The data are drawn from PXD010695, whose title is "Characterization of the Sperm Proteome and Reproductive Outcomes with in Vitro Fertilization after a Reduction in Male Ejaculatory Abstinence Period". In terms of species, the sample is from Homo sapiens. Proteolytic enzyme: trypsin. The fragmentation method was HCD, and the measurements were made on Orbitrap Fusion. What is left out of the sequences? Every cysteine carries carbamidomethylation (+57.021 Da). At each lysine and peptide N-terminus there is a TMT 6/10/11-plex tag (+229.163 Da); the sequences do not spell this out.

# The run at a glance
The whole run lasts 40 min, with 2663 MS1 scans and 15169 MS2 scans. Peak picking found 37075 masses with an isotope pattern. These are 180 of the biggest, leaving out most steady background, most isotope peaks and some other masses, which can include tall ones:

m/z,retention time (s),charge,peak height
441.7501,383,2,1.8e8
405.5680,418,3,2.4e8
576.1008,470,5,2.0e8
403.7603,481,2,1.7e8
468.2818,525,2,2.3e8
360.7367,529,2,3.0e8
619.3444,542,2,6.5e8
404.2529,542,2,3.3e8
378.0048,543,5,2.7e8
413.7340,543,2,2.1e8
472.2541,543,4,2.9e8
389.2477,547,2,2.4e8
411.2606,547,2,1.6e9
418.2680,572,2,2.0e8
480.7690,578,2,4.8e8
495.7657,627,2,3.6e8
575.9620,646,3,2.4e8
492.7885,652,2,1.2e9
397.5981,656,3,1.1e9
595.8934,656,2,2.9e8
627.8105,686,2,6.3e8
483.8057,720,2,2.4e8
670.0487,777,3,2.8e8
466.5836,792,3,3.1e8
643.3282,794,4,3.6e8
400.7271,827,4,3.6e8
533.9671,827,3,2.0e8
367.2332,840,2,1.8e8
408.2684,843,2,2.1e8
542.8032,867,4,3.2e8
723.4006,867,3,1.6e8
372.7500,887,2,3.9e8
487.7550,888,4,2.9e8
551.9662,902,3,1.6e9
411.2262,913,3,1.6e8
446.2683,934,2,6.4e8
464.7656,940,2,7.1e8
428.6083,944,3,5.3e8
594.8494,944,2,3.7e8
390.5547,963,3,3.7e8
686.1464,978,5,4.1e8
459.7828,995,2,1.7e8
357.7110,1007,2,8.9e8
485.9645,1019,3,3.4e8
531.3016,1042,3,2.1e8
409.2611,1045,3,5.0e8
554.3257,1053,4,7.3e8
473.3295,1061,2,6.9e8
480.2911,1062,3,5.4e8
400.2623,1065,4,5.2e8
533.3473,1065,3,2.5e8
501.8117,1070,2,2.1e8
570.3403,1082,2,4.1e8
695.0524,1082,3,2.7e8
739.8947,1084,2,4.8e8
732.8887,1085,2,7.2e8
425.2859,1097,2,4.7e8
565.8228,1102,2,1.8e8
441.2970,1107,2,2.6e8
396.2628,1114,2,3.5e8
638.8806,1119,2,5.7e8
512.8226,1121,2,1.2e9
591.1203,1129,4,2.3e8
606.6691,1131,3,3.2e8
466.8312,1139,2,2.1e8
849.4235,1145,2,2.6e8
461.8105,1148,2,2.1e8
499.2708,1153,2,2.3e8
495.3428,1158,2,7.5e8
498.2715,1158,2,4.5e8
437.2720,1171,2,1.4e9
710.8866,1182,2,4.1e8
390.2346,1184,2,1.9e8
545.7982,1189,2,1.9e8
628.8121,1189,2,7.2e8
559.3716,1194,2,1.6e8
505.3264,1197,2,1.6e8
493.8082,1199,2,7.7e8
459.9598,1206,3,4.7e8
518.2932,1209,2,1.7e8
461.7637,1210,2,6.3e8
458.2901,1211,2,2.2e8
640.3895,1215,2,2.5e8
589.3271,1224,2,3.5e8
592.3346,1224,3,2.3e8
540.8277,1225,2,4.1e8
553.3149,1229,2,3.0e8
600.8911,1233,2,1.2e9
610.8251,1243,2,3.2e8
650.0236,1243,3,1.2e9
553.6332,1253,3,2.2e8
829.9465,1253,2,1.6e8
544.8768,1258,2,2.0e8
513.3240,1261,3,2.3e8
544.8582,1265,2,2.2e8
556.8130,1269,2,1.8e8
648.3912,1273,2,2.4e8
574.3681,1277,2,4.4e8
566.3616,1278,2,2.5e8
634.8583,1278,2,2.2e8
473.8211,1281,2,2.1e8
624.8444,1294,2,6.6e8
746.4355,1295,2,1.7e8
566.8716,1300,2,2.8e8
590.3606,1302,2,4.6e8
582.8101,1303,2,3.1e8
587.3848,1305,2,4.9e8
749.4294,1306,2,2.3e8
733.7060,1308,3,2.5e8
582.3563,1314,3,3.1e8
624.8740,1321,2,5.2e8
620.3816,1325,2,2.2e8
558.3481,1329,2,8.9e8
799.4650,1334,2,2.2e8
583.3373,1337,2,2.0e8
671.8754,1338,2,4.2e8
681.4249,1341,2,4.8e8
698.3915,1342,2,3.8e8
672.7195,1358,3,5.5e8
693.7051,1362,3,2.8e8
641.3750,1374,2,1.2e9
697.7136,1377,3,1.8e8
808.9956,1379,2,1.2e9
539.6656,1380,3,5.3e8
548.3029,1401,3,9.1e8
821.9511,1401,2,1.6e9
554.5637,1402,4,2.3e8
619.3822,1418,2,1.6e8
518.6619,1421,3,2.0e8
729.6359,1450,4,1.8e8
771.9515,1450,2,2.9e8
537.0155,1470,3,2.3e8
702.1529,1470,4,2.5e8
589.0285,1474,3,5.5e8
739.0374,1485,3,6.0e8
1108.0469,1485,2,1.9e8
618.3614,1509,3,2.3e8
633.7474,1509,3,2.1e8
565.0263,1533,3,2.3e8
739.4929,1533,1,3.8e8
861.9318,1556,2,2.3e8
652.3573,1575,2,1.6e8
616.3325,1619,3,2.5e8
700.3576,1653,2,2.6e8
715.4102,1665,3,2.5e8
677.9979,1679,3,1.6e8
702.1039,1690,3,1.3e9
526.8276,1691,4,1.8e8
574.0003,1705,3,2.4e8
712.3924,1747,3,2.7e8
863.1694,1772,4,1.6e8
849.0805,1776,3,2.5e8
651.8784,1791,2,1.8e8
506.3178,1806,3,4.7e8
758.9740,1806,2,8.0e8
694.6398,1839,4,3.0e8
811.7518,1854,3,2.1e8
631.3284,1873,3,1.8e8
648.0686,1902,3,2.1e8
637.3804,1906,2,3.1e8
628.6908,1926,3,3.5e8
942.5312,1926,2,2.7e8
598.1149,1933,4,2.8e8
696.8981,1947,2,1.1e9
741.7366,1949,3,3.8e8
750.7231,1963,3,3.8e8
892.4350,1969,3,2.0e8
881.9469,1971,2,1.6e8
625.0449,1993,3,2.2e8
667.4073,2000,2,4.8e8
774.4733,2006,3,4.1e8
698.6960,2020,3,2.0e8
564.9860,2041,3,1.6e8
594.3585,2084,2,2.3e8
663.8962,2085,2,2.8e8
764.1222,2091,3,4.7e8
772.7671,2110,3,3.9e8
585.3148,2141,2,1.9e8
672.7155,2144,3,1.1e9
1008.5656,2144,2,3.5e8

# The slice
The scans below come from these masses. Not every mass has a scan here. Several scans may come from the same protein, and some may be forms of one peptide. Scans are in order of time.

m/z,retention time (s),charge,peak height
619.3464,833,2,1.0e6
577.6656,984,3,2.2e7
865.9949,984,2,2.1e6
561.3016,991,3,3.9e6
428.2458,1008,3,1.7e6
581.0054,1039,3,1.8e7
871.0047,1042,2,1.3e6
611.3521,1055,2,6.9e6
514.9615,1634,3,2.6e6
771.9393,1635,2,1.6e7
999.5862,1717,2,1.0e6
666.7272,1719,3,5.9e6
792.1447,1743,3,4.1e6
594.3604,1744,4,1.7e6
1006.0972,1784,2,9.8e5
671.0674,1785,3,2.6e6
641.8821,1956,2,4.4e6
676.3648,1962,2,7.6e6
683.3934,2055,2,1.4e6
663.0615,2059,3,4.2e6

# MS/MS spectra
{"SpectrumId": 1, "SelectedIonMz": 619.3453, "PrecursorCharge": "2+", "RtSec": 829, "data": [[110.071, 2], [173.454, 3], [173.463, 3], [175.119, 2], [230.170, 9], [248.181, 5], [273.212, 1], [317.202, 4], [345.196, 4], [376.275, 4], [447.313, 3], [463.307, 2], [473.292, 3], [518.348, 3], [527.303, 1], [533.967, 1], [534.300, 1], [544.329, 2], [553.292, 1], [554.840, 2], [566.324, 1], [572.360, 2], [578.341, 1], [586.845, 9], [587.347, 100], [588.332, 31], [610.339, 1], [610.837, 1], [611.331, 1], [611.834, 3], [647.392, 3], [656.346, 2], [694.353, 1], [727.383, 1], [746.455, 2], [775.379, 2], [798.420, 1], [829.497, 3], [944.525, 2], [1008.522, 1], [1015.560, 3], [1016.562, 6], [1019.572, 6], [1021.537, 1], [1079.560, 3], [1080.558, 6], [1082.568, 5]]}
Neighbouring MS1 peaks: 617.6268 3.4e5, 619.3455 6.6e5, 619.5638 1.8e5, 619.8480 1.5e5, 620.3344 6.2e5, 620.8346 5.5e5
Peak labels: 230.17 whole tag, 317.20 a1, 345.20 b1, 376.28 y1, 447.31 y2, 518.35 y3, 527.30 b3-CH4SO, 587.35 parent-CH4SO++, 610.34 parent-H2O++, 610.84 parent-NH3++, 647.39 y4, 656.35 b4-CH4SO, 727.38 b5-CH4SO, 746.46 y5, 798.42 b6-CH4SO, 829.50 y6-CH4SO
Best match: DM(ox)VEAAK
Confidence: fairly confident, 90%
Runners-up: none

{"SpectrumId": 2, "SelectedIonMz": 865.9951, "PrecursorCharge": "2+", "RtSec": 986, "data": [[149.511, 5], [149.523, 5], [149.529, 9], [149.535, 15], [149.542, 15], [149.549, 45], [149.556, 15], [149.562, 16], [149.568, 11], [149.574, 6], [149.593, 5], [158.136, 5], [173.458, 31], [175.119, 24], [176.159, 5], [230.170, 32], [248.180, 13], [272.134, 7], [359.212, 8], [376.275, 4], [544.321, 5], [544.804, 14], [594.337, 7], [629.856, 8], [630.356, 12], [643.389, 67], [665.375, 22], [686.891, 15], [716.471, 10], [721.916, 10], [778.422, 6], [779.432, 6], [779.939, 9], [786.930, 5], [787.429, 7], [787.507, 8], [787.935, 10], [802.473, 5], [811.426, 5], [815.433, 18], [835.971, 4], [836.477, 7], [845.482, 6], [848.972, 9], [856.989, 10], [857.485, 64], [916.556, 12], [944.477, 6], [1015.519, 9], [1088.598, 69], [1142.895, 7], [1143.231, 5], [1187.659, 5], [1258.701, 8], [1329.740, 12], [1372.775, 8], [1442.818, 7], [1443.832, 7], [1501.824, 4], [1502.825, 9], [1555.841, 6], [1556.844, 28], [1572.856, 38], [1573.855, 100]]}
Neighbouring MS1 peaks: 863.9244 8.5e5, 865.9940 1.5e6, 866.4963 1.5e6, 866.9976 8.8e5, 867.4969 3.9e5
Peak labels: 175.12 y1, 230.17 whole tag, 272.13 y2-NH3, 359.21 b1, 544.32 y5, 544.80 b6++, 594.34 b7++, 629.86 b8++, 643.39 y6, 665.38 b9++, 686.89 y11++, 716.47 b2, 721.92 b10++, 787.51 b3, 815.43 y8, 856.99 parent-H2O++, 857.49 parent-NH3++, 916.56 b4, 944.48 y9, 1015.52 y10, 1088.60 b6, 1187.66 b7, 1258.70 b8, 1329.74 b9, 1372.78 y11, 1442.82 b10, 1443.83 b10 13C
Best match: EKAEGDVAALNR
Confidence: confident, 99%
Runners-up: none

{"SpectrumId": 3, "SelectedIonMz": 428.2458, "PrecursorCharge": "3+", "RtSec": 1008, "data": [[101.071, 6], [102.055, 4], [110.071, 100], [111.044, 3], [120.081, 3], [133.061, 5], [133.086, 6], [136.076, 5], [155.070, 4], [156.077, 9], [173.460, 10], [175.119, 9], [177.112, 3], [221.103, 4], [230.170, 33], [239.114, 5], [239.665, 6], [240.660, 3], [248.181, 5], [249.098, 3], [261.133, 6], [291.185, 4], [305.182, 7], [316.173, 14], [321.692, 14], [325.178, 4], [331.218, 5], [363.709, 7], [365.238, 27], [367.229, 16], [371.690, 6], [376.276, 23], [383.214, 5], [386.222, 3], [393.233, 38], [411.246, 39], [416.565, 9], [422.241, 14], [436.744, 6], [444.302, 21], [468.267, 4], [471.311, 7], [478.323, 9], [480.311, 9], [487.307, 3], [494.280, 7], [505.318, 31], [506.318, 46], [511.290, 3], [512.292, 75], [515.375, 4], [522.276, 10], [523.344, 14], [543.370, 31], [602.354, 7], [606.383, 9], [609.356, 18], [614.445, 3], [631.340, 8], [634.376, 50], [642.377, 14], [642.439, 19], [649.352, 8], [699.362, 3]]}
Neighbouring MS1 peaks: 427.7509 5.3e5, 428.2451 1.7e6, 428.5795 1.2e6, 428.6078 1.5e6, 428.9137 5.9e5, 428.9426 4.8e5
Peak labels: 101.07 Q immonium, 110.07 H immonium, 136.08 Y immonium, 175.12 y1, 230.17 whole tag, 316.17 b3++, 365.24 a1, 371.69 b4-NH3++, 393.23 b1, 411.25 y3, 422.24 parent-H2O+++, 436.74 b5++, 506.32 y4-H2O, 631.34 b3
Best match: YHTQIHVR
Confidence: leaning, 65%
Runners-up: none

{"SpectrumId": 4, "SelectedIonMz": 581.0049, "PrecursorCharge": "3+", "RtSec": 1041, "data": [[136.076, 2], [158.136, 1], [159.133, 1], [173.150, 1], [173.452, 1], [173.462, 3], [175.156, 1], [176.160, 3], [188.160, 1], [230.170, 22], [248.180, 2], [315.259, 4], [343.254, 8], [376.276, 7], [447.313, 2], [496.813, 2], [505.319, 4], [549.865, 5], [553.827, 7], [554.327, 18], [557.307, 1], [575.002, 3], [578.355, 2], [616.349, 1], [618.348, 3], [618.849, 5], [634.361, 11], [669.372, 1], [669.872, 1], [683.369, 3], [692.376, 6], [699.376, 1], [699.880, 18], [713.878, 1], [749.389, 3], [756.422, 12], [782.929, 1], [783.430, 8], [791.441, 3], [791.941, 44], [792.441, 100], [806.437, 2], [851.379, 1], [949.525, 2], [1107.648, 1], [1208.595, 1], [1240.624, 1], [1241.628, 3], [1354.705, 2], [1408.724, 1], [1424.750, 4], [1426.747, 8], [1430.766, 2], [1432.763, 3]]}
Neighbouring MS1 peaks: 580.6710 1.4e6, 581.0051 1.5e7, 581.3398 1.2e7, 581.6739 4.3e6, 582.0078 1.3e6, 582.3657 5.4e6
Peak labels: 136.08 Y immonium, 230.17 whole tag, 315.26 a1, 343.25 b1, 376.28 y1, 496.81 b4++, 505.32 y2, 553.83 y5++, 554.33 b5++, 575.00 parent-H2O+++, 616.35 y3-H2O, 618.35 y6++, 618.85 b6++, 634.36 y3, 683.37 b7++, 699.88 y7++, 749.39 y4, 1107.65 b5
Best match: IYEKDEEK
Confidence: confident, 99%
Runners-up: none

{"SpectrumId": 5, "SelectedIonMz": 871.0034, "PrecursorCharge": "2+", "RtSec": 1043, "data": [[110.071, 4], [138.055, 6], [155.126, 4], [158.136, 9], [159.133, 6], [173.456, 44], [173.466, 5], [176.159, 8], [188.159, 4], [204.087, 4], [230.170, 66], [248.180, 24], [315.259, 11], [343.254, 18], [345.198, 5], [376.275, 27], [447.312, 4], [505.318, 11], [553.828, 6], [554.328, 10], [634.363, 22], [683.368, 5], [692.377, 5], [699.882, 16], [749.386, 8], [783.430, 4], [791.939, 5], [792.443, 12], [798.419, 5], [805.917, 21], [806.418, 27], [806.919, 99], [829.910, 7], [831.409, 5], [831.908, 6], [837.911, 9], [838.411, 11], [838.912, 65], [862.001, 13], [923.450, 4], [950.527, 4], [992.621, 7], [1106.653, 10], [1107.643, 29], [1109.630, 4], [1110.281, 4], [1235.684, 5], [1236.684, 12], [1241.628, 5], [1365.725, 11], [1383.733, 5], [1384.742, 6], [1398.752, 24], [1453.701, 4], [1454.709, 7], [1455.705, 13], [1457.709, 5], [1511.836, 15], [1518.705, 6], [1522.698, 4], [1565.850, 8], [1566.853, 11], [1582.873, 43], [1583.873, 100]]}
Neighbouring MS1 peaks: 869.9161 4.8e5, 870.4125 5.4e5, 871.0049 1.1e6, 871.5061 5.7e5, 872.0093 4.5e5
Same neutral mass as scan 4, at another charge and at about the same time. The peaks in common include scan 4's b5++, b7++, y1, y2, y3, y4, y5++ and y7++.
Peak labels: 230.17 whole tag, 315.26 a1, 343.25 b1, 376.28 y1, 505.32 y2, 553.83 y5++, 554.33 b5++, 634.36 y3, 683.37 b7++, 699.88 y7++, 749.39 y4, 862.00 parent-H2O++, 992.62 b4, 1106.65 y5, 1107.64 b5, 1235.68 y6, 1236.68 b6, 1365.73 b7, 1398.75 y7
Best match: IYEKDEEK
Confidence: confident, 99%
Runners-up: none

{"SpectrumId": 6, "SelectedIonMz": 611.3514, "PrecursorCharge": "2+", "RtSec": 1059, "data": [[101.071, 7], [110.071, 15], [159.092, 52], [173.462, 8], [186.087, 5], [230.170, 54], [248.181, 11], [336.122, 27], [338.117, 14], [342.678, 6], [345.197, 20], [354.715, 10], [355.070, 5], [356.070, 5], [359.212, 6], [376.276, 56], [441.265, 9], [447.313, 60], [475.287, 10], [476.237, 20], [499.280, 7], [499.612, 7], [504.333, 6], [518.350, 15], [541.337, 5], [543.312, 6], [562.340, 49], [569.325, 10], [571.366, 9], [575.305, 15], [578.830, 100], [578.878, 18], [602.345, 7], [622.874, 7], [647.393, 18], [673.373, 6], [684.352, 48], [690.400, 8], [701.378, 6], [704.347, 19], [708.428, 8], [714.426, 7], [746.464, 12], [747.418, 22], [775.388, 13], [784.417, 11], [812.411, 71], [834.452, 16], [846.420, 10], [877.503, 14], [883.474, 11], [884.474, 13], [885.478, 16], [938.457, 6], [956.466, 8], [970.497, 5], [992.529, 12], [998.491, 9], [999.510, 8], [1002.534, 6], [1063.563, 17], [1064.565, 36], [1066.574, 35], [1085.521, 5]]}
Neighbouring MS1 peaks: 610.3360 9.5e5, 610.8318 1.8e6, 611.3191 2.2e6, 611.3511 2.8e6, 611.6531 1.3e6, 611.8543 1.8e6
Against scan 1, this peptide measures about 15.99 Da lighter. The peaks in common include scan 1's b1, y1, y2, y3, y4 and y5.
Peak labels: 230.17 whole tag, 345.20 b1, 376.28 y1, 447.31 y2, 476.24 b2, 518.35 y3, 575.31 b3, 602.35 parent-H2O++, 647.39 y4, 704.35 b4, 746.46 y5, 775.39 b5, 846.42 b6, 877.50 y6
Best match: DMVEAAK
Confidence: confident, 99%
Runners-up: none

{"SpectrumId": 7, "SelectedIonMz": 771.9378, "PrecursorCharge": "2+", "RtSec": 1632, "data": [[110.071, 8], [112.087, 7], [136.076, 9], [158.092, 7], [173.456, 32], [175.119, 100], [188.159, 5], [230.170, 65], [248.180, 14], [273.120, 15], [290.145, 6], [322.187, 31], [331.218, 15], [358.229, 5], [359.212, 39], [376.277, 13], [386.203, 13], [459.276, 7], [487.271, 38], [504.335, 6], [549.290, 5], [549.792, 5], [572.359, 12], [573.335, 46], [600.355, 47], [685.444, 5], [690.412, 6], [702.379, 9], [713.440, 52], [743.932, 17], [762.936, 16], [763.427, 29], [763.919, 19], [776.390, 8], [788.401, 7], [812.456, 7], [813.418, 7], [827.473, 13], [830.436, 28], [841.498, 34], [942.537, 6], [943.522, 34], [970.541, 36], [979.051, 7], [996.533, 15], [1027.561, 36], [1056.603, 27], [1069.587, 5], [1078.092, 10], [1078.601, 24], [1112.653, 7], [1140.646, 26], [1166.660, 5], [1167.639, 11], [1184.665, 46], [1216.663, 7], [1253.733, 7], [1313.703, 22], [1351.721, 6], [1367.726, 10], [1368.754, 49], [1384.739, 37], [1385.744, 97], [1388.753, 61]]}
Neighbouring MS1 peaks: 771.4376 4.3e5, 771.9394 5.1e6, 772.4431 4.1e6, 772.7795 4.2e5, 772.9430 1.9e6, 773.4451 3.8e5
Peak labels: 112.09 R-NH3 immonium, 158.09 y1-NH3, 175.12 y1, 230.17 whole tag, 273.12 y2-NH3, 290.15 y2, 331.22 a1, 359.21 b1, 386.20 y3-NH3, 459.28 a2, 487.27 b2, 572.36 a3, 573.34 y5, 600.36 b3, 685.44 a4, 702.38 y6, 713.44 b4, 762.94 parent-H2O++, 763.43 parent-NH3++, 830.44 y7, 841.50 b5, 943.52 y8, 970.54 b6, 1027.56 b7, 1056.60 y9, 1112.65 a8, 1140.65 b8, 1166.66 y10-H2O, 1167.64 y10-NH3, 1184.67 y10, 1253.73 b9, 1351.72 b10-NH3, 1368.75 b10
Best match: EQLIQEGLLDR
Confidence: confident, 99%
Runners-up: none

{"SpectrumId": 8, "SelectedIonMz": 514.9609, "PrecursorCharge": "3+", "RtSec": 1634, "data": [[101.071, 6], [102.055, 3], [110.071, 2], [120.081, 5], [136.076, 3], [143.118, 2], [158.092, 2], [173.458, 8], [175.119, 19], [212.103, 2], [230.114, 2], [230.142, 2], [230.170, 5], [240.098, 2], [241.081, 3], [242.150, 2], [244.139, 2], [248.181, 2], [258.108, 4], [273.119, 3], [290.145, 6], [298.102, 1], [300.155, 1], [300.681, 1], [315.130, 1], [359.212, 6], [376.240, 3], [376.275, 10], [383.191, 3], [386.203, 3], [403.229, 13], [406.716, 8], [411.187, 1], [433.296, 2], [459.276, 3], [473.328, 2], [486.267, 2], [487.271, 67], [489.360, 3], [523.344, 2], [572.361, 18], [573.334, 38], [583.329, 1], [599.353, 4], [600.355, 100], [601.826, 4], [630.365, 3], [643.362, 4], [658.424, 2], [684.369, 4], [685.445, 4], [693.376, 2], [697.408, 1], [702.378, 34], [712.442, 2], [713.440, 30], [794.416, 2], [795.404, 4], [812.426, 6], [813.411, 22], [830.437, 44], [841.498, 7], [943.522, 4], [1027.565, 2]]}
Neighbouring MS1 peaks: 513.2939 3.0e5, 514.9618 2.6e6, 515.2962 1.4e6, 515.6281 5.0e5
Same neutral mass as scan 7, at another charge and at about the same time. Recurring here: scan 7's b5, b7, y1, y2, y5, y6, y7 and y8.
Peak labels: 101.07 Q immonium, 102.06 E immonium, 158.09 y1-NH3, 175.12 y1, 230.11 internal QE-CO, 230.17 whole tag, 240.10 internal QE-H2O, 242.15 internal QL, 258.11 internal QE, 273.12 y2-NH3, 290.15 y2, 300.16 internal EGL, 315.13 internal QEG, 359.21 b1, 386.20 y3-NH3, 403.23 y3, 406.72 y7-H2O++, 459.28 a2, 487.27 b2, 572.36 a3, 573.33 y5, 583.33 b3-NH3, 600.36 b3, 684.37 y6-H2O, 685.45 a4, 702.38 y6, 713.44 b4, 812.43 y7-H2O, 813.41 y7-NH3, 830.44 y7, 841.50 b5, 943.52 y8, 1027.57 b7
Best match: EQLIQEGLLDR
Confidence: confident, 99%
Runners-up: none

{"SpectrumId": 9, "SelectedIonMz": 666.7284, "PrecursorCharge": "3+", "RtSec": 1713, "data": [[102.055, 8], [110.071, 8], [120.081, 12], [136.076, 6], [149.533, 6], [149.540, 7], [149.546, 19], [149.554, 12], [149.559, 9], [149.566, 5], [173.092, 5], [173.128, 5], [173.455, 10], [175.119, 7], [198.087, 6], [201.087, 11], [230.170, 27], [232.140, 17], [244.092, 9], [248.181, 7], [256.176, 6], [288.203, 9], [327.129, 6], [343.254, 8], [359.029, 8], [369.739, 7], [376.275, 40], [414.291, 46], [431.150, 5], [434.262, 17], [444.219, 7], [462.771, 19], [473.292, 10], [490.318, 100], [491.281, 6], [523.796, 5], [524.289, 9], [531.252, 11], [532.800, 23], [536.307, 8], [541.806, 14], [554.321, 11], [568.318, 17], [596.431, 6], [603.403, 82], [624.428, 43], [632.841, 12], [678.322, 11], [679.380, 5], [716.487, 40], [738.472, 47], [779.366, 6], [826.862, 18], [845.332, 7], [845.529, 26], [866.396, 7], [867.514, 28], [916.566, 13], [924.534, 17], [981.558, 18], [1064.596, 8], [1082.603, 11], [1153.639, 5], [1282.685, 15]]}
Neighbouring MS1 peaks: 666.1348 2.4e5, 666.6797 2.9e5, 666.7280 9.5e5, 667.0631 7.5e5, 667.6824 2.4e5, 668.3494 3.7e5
Peak labels: 102.06 E immonium, 173.09 internal TA, 201.09 internal AE, 230.17 whole tag, 244.09 internal NE, 343.25 b1, 376.28 y1, 414.29 b2, 473.29 y2-NH3, 490.32 y2, 596.43 a4, 603.40 y3, 624.43 b4, 716.49 y4, 738.47 b5, 845.53 y5, 867.51 b6, 916.57 y6, 924.53 b7, 981.56 b8, 1064.60 b9-H2O, 1082.60 b9, 1153.64 b10, 1282.69 b11
Best match: LAPLNEGGTAELLNK
Confidence: confident, 99%
Runners-up: none

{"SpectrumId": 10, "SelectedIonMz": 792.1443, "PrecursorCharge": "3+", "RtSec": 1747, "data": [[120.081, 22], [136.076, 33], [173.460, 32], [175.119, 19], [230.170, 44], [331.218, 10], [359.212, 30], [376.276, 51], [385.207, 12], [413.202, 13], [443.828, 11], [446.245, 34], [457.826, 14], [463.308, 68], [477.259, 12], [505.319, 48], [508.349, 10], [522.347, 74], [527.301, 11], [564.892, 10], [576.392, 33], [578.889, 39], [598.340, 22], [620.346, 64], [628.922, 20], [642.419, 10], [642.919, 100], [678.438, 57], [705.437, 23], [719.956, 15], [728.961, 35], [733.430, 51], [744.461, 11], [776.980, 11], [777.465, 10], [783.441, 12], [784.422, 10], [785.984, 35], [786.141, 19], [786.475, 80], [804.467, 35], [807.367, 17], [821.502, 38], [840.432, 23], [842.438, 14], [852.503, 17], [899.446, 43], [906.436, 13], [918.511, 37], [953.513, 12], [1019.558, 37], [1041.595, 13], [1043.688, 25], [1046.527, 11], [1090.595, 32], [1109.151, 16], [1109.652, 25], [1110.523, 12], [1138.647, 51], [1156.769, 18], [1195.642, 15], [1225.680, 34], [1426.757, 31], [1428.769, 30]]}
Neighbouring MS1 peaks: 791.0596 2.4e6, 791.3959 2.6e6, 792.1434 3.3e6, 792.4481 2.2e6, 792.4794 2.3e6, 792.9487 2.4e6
Peak labels: 230.17 whole tag, 376.28 y1, 457.83 b4++, 505.32 y2, 522.35 b5++, 578.89 b6++, 620.35 y3, 642.92 b7++, 678.44 b8++, 719.96 b9-H2O++, 728.96 b9++, 733.43 y4, 776.98 b10-H2O++, 777.47 b10-NH3++, 785.98 b10++, 786.14 parent-H2O+++, 786.48 parent-NH3+++, 804.47 y5, 821.50 b11++, 918.51 y6, 1019.56 y7, 1043.69 b5, 1090.60 y8, 1156.77 b6
Best match: LKTIEIQATNALDEK
Confidence: confident, 99%
Runners-up: none
Probable co-eluting peptide: ESPPAEILELTR, 2+, precursor 792.44. Ions: 175.12 y1, 446.25 b2, 744.46 y6, 840.43 b6, 953.51 b7, 1041.60 y9, 1138.65 y10, 1195.64 b9, 1225.68 y11

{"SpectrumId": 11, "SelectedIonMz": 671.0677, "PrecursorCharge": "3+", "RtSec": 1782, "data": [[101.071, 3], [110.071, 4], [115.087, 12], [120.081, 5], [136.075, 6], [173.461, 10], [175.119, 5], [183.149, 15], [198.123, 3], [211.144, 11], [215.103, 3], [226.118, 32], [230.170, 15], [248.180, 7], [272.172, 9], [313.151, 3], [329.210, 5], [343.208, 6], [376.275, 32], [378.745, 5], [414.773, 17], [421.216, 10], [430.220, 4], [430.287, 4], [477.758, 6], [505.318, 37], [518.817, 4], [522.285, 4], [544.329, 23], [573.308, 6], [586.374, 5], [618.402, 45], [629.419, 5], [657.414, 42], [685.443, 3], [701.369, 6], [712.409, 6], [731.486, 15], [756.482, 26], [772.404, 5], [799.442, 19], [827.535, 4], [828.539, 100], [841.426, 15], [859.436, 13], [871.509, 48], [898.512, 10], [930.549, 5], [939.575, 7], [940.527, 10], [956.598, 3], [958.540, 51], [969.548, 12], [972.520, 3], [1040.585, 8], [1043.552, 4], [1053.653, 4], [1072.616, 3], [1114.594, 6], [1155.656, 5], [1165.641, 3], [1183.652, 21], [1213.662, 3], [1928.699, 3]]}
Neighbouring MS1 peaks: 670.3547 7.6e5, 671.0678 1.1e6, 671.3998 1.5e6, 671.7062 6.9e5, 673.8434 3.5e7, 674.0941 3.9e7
Peak labels: 101.07 Q immonium, 183.15 internal PL-CO, 198.12 internal PQ-CO, 211.14 internal PL, 215.10 internal VD, 226.12 internal PQ, 230.17 whole tag, 313.15 internal SPQ, 376.28 y1, 414.77 y5++, 430.29 b2, 505.32 y2, 518.82 y7-NH3++, 544.33 b3, 618.40 y3, 629.42 a4, 657.41 b4, 731.49 y4, 756.48 b5, 828.54 y5, 871.51 b6, 930.55 a7, 939.58 y6-NH3, 940.53 b7-H2O, 956.60 y6, 958.54 b7, 1053.65 y7, 1155.66 a9, 1165.64 b9-H2O, 1183.65 b9
Best match: SLNLVDSPQPLLEK
Confidence: confident, 99%
Runners-up: none
Probable co-eluting peptide: DLDQASLAAVSQQLAPR, 3+, precursor 671.37. Ions: 175.12 y1, 272.17 y2, 343.21 y3, 573.31 b3, 701.37 b4, 712.41 y6, 772.40 b5, 799.44 y7, 859.44 b6, 898.51 y8, 969.55 y9, 972.52 b7, 1040.59 y10, 1043.55 b8, 1114.59 b9, 1213.66 b10

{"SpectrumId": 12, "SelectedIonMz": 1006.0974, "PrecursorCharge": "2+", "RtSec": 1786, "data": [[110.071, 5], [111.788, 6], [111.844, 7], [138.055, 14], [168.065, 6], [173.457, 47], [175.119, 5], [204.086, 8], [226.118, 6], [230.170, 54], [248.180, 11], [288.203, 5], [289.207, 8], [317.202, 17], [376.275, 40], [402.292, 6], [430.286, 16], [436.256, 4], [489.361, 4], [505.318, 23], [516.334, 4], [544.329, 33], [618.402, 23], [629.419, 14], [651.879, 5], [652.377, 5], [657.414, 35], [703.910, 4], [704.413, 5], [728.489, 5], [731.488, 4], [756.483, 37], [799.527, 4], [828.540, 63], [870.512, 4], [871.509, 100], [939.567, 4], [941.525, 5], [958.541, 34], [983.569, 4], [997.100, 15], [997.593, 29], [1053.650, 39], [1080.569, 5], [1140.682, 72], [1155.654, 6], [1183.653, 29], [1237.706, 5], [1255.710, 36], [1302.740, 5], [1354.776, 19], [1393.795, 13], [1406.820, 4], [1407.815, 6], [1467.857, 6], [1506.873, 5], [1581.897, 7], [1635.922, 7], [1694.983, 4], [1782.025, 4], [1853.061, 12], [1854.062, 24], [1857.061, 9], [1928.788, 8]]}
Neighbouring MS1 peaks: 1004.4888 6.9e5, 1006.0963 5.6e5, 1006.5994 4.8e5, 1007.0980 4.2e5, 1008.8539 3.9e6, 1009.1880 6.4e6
Same neutral mass as scan 11, in a different charge state and at about the same time. Recurring here: that scan's b7, b9, y1, y2, y3, y4, y5 and y7.
Peak labels: 226.12 internal PQ, 230.17 whole tag, 289.21 a1, 317.20 b1, 376.28 y1, 402.29 a2, 430.29 b2, 436.26 internal PQPL, 505.32 y2, 516.33 a3, 544.33 b3, 618.40 y3, 629.42 a4, 657.41 b4, 728.49 a5, 731.49 y4, 756.48 b5, 828.54 y5, 871.51 b6, 939.57 y6-NH3, 958.54 b7, 1053.65 y7, 1140.68 y8, 1155.65 a9, 1183.65 b9, 1237.71 y9-H2O, 1255.71 y9, 1354.78 y10, 1393.80 b11, 1467.86 y11, 1506.87 b12, 1581.90 y12, 1635.92 b13, 1694.98 y13
Best match: SLNLVDSPQPLLEK
Confidence: confident, 99%
Runners-up: none

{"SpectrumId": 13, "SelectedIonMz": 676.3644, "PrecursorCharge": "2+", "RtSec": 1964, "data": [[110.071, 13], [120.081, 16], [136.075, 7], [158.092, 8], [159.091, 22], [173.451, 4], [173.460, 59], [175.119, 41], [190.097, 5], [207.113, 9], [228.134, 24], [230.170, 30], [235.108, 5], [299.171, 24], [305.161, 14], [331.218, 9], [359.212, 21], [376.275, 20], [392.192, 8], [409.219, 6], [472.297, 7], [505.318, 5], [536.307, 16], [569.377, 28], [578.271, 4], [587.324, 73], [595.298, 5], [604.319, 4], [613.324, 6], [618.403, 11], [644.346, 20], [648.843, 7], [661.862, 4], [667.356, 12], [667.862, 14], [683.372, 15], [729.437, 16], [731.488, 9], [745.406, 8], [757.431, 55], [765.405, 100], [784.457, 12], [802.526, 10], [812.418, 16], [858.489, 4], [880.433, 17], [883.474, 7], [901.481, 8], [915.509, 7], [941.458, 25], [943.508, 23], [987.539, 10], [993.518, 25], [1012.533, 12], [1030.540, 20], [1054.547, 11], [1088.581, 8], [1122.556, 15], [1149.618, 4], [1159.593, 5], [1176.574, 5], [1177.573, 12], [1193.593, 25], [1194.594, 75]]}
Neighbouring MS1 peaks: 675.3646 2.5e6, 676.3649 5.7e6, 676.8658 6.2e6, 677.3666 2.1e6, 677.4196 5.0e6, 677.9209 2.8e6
Peak labels: 120.08 F immonium, 158.09 y1-NH3, 159.09 W immonium, 175.12 y1, 207.11 internal SF-CO, 230.17 whole tag, 235.11 internal SF, 305.16 y2-NH3, 331.22 a1, 359.21 b1, 392.19 y3-NH3, 409.22 y3, 472.30 b2, 578.27 y4-NH3, 587.32 b3, 595.30 y4, 644.35 b4, 667.36 parent-H2O++, 667.86 parent-H2O++ 13C, 729.44 a5, 757.43 b5, 765.41 y6, 880.43 y7, 915.51 a6, 943.51 b6, 993.52 y8, 1012.53 b7-H2O, 1030.54 b7, 1159.59 b8-H2O
Best match: ELDGLWSFR
Confidence: confident, 99%
Runners-up: none
Probable co-eluting peptide: IESWLETHALLEK, 3+, precursor 676.39. Ions: 376.28 y1, 505.32 y2, 618.40 y3, 731.49 y4, 745.41 b4, 802.53 y5, 858.49 b5, 987.54 b6, 1088.58 b7

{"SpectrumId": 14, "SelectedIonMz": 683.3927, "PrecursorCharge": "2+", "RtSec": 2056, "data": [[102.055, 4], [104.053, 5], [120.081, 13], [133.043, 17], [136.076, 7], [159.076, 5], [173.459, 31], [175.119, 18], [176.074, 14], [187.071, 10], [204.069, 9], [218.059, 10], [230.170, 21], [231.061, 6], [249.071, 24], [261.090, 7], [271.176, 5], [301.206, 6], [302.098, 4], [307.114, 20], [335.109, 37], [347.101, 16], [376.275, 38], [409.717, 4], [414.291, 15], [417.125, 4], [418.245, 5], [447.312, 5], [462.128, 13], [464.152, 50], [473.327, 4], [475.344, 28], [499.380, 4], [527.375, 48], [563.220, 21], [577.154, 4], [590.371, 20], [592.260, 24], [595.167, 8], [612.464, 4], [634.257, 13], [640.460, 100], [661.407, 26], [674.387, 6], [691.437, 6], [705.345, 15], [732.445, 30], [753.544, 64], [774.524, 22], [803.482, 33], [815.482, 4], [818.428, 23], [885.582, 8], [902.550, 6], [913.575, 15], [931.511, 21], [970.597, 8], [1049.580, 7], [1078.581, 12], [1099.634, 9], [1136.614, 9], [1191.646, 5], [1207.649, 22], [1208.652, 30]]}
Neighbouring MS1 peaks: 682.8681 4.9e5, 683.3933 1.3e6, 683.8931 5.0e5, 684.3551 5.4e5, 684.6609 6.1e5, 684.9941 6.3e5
Peak labels: 120.08 F immonium, 133.04 C(cam) immonium, 175.12 y1, 230.17 whole tag, 271.18 y2-NH3, 418.25 y3-NH3, 592.26 b3, 674.39 parent-H2O++, 705.35 b4, 774.52 y6, 818.43 b5, 931.51 b6, 1049.58 y8, 1078.58 b7
Best match: SCDLLLFLR
Confidence: confident, 99%
Runners-up: none

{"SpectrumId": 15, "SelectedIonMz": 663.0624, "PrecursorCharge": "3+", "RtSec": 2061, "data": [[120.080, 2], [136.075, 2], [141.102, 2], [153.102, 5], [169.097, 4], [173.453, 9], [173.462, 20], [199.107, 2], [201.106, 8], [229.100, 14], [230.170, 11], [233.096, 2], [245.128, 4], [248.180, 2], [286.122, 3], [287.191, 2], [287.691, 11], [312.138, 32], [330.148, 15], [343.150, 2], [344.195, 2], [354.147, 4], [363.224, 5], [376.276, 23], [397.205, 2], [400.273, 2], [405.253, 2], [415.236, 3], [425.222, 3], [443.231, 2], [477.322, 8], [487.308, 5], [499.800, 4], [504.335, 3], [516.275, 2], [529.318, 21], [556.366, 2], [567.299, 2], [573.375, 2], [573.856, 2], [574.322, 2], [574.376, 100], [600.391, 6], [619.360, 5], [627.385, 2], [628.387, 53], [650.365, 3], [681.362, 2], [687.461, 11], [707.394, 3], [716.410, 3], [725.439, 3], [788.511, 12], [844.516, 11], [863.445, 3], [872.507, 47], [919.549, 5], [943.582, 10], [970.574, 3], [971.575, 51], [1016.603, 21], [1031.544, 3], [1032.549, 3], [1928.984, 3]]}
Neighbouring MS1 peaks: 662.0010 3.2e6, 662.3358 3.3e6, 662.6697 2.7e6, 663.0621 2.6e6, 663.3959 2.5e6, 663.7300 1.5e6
Peak labels: 120.08 F immonium, 199.11 internal PT, 201.11 internal PM-CO, 229.10 internal PM, 230.17 whole tag, 233.10 internal MT, 245.13 internal PF, 287.19 b1, 287.69 y3++, 312.14 internal PMT-H2O, 330.15 internal PMT, 344.20 internal VPF, 376.28 y1, 400.27 b2, 443.23 internal PMTL, 477.32 y2, 499.80 y7-H2O++, 529.32 b3, 556.37 y3-H2O, 574.38 y3, 600.39 a4, 628.39 b4, 687.46 y4, 725.44 b5, 788.51 y5, 844.52 a6, 872.51 b6, 919.55 y6, 943.58 a7, 971.58 b7, 1016.60 y7
Best match: GLEVPFVPMTLPTK
Confidence: confident, 99%
Runners-up: none

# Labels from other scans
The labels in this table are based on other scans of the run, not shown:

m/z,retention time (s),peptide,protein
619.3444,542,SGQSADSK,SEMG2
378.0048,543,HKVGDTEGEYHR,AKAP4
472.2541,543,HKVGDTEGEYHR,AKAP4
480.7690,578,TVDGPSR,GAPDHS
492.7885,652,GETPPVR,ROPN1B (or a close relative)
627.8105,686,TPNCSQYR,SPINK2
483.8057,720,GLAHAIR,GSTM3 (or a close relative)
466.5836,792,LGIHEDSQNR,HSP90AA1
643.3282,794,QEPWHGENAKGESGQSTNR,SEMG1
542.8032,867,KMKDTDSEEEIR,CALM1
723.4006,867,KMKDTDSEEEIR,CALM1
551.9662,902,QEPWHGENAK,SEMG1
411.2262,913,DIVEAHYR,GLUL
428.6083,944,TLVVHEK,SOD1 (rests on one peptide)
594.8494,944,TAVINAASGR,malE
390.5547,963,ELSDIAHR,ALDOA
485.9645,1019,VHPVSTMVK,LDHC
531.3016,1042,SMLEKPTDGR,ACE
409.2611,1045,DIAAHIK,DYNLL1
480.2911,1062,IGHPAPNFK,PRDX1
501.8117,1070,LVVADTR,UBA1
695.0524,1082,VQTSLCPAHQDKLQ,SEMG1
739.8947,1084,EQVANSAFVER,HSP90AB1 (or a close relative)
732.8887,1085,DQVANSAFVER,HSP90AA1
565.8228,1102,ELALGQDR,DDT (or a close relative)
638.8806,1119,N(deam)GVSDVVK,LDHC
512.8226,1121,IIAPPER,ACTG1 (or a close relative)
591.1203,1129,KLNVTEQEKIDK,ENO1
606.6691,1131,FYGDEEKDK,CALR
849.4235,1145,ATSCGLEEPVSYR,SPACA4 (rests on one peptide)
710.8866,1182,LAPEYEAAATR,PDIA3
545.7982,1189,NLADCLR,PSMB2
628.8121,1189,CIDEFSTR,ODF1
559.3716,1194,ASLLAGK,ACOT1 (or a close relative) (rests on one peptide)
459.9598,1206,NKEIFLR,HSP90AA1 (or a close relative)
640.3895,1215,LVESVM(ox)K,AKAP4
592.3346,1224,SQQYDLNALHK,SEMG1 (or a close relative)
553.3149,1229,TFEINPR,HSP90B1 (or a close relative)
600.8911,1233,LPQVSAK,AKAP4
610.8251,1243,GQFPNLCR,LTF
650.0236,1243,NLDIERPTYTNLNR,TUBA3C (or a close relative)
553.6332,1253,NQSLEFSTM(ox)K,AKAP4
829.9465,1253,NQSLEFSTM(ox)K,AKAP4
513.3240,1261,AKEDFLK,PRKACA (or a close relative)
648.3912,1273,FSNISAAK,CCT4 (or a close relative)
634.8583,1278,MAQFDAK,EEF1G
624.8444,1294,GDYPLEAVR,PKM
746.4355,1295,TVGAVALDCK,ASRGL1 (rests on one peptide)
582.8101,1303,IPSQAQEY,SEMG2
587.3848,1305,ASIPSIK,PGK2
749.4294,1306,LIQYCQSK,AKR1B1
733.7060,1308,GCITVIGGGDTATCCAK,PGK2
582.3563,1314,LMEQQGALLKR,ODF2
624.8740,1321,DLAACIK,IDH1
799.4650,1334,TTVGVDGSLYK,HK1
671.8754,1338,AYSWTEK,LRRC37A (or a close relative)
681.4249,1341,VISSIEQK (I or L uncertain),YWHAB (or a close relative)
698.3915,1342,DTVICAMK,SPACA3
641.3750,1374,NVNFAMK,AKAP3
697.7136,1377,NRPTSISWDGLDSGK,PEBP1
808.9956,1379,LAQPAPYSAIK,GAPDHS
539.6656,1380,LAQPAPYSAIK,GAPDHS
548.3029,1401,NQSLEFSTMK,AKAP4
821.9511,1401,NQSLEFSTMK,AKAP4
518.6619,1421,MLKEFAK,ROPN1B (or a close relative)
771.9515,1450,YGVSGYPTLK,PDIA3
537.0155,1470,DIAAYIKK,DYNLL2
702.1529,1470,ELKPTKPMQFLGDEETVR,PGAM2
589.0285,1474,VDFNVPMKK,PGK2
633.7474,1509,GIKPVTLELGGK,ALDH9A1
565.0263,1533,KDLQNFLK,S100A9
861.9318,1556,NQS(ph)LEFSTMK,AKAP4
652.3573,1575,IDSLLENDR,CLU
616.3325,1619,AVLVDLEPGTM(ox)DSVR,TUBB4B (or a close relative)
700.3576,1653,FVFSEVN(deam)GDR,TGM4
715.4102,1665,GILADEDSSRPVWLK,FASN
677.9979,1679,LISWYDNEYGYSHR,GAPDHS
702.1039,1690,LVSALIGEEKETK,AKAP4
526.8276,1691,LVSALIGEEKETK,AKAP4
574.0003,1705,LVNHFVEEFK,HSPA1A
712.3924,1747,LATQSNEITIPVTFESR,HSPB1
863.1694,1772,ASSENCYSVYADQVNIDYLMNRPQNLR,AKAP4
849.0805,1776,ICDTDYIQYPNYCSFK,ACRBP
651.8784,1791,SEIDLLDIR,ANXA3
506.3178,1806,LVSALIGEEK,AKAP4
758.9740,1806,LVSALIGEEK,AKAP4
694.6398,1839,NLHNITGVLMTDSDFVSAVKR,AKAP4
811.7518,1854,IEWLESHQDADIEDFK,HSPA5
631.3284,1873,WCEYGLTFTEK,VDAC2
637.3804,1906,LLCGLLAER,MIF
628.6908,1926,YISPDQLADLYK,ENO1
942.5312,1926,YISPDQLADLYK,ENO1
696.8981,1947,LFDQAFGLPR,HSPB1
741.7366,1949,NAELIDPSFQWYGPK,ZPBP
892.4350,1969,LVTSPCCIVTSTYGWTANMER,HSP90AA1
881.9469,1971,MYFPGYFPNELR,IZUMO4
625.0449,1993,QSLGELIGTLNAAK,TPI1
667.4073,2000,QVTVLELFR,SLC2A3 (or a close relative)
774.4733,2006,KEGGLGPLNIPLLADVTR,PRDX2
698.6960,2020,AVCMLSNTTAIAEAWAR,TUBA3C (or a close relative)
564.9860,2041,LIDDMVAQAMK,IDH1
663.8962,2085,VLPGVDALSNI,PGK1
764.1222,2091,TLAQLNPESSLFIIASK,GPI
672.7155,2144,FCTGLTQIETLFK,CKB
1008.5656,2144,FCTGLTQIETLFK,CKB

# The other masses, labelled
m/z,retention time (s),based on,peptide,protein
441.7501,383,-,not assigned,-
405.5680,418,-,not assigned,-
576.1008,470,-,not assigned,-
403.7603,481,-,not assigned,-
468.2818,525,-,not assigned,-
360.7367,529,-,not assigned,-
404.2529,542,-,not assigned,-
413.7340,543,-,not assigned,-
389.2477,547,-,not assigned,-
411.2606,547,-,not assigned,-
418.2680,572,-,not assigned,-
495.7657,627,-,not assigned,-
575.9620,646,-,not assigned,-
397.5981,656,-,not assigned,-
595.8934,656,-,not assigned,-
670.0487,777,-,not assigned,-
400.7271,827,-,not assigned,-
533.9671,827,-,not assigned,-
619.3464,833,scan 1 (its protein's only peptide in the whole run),DM(ox)VEAAK,CFAP96 (rests on one peptide)
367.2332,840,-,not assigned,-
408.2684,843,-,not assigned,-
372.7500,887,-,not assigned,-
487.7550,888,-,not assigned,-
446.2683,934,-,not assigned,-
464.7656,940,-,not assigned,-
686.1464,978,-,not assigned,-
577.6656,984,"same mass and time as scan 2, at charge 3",EKAEGDVAALNR,TPM4
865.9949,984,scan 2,EKAEGDVAALNR,TPM4
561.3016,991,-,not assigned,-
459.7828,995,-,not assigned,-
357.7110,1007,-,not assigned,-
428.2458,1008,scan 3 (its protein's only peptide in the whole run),YHTQIHVR (uncertain),"WDR44, if the peptide is right (rests on one peptide)"
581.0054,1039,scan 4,IYEKDEEK,GLOD4
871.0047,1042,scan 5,IYEKDEEK,GLOD4
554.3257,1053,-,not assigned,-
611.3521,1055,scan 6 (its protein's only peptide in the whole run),DMVEAAK,CFAP96 (rests on one peptide)
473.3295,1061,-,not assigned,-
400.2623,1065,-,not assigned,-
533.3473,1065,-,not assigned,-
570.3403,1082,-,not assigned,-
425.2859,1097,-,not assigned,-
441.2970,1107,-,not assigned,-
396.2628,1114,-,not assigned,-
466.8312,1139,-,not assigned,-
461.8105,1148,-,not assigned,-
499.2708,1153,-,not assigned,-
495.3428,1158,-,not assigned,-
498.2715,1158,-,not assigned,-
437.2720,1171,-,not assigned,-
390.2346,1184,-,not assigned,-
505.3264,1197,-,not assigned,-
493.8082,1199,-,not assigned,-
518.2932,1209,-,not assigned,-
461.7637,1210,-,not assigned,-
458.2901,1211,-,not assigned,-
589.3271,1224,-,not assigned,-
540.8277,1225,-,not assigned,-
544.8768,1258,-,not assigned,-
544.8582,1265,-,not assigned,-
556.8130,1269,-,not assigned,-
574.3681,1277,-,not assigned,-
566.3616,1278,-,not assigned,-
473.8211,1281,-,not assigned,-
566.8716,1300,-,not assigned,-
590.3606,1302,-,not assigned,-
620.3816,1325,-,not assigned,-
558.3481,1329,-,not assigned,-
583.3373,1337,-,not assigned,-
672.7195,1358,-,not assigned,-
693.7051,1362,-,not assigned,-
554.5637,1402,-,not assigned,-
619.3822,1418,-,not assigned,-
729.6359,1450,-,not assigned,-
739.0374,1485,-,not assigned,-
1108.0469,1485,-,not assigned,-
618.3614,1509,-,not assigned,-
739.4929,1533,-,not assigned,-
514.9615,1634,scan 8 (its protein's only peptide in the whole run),EQLIQEGLLDR,HDAC6 (rests on one peptide)
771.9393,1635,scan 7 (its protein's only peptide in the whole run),EQLIQEGLLDR,HDAC6 (rests on one peptide)
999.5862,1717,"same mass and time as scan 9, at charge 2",LAPLNEGGTAELLNK,LZTFL1
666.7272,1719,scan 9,LAPLNEGGTAELLNK,LZTFL1
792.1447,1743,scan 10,LKTIEIQATNALDEK,LZTFL1
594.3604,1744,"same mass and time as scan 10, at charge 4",LKTIEIQATNALDEK,LZTFL1
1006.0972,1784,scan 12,SLNLVDSPQPLLEK,PHKA2
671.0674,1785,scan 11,SLNLVDSPQPLLEK,PHKA2
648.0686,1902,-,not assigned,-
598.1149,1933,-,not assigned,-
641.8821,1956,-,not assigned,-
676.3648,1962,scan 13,ELDGLWSFR,GUSB
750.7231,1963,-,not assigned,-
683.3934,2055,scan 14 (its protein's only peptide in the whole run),SCDLLLFLR,BRAT1 (rests on one peptide)
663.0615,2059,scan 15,GLEVPFVPMTLPTK,PHKA2
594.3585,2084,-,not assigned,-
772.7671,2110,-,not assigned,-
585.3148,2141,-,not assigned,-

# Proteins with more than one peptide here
- Scans 9 and 10: 2 peptides of Leucine zipper transcription factor-like protein 1 (LZTFL1, Q9NQ48). These scans cover residues 138-152 and 168-182 of its 299 residues.
- Scans 11, 12 and 15: 2 peptides of Phosphorylase b kinase regulatory subunit alpha, liver isoform (PHKA2, P46019). These scans cover residues 708-721 and 729-742 of its 1235 residues.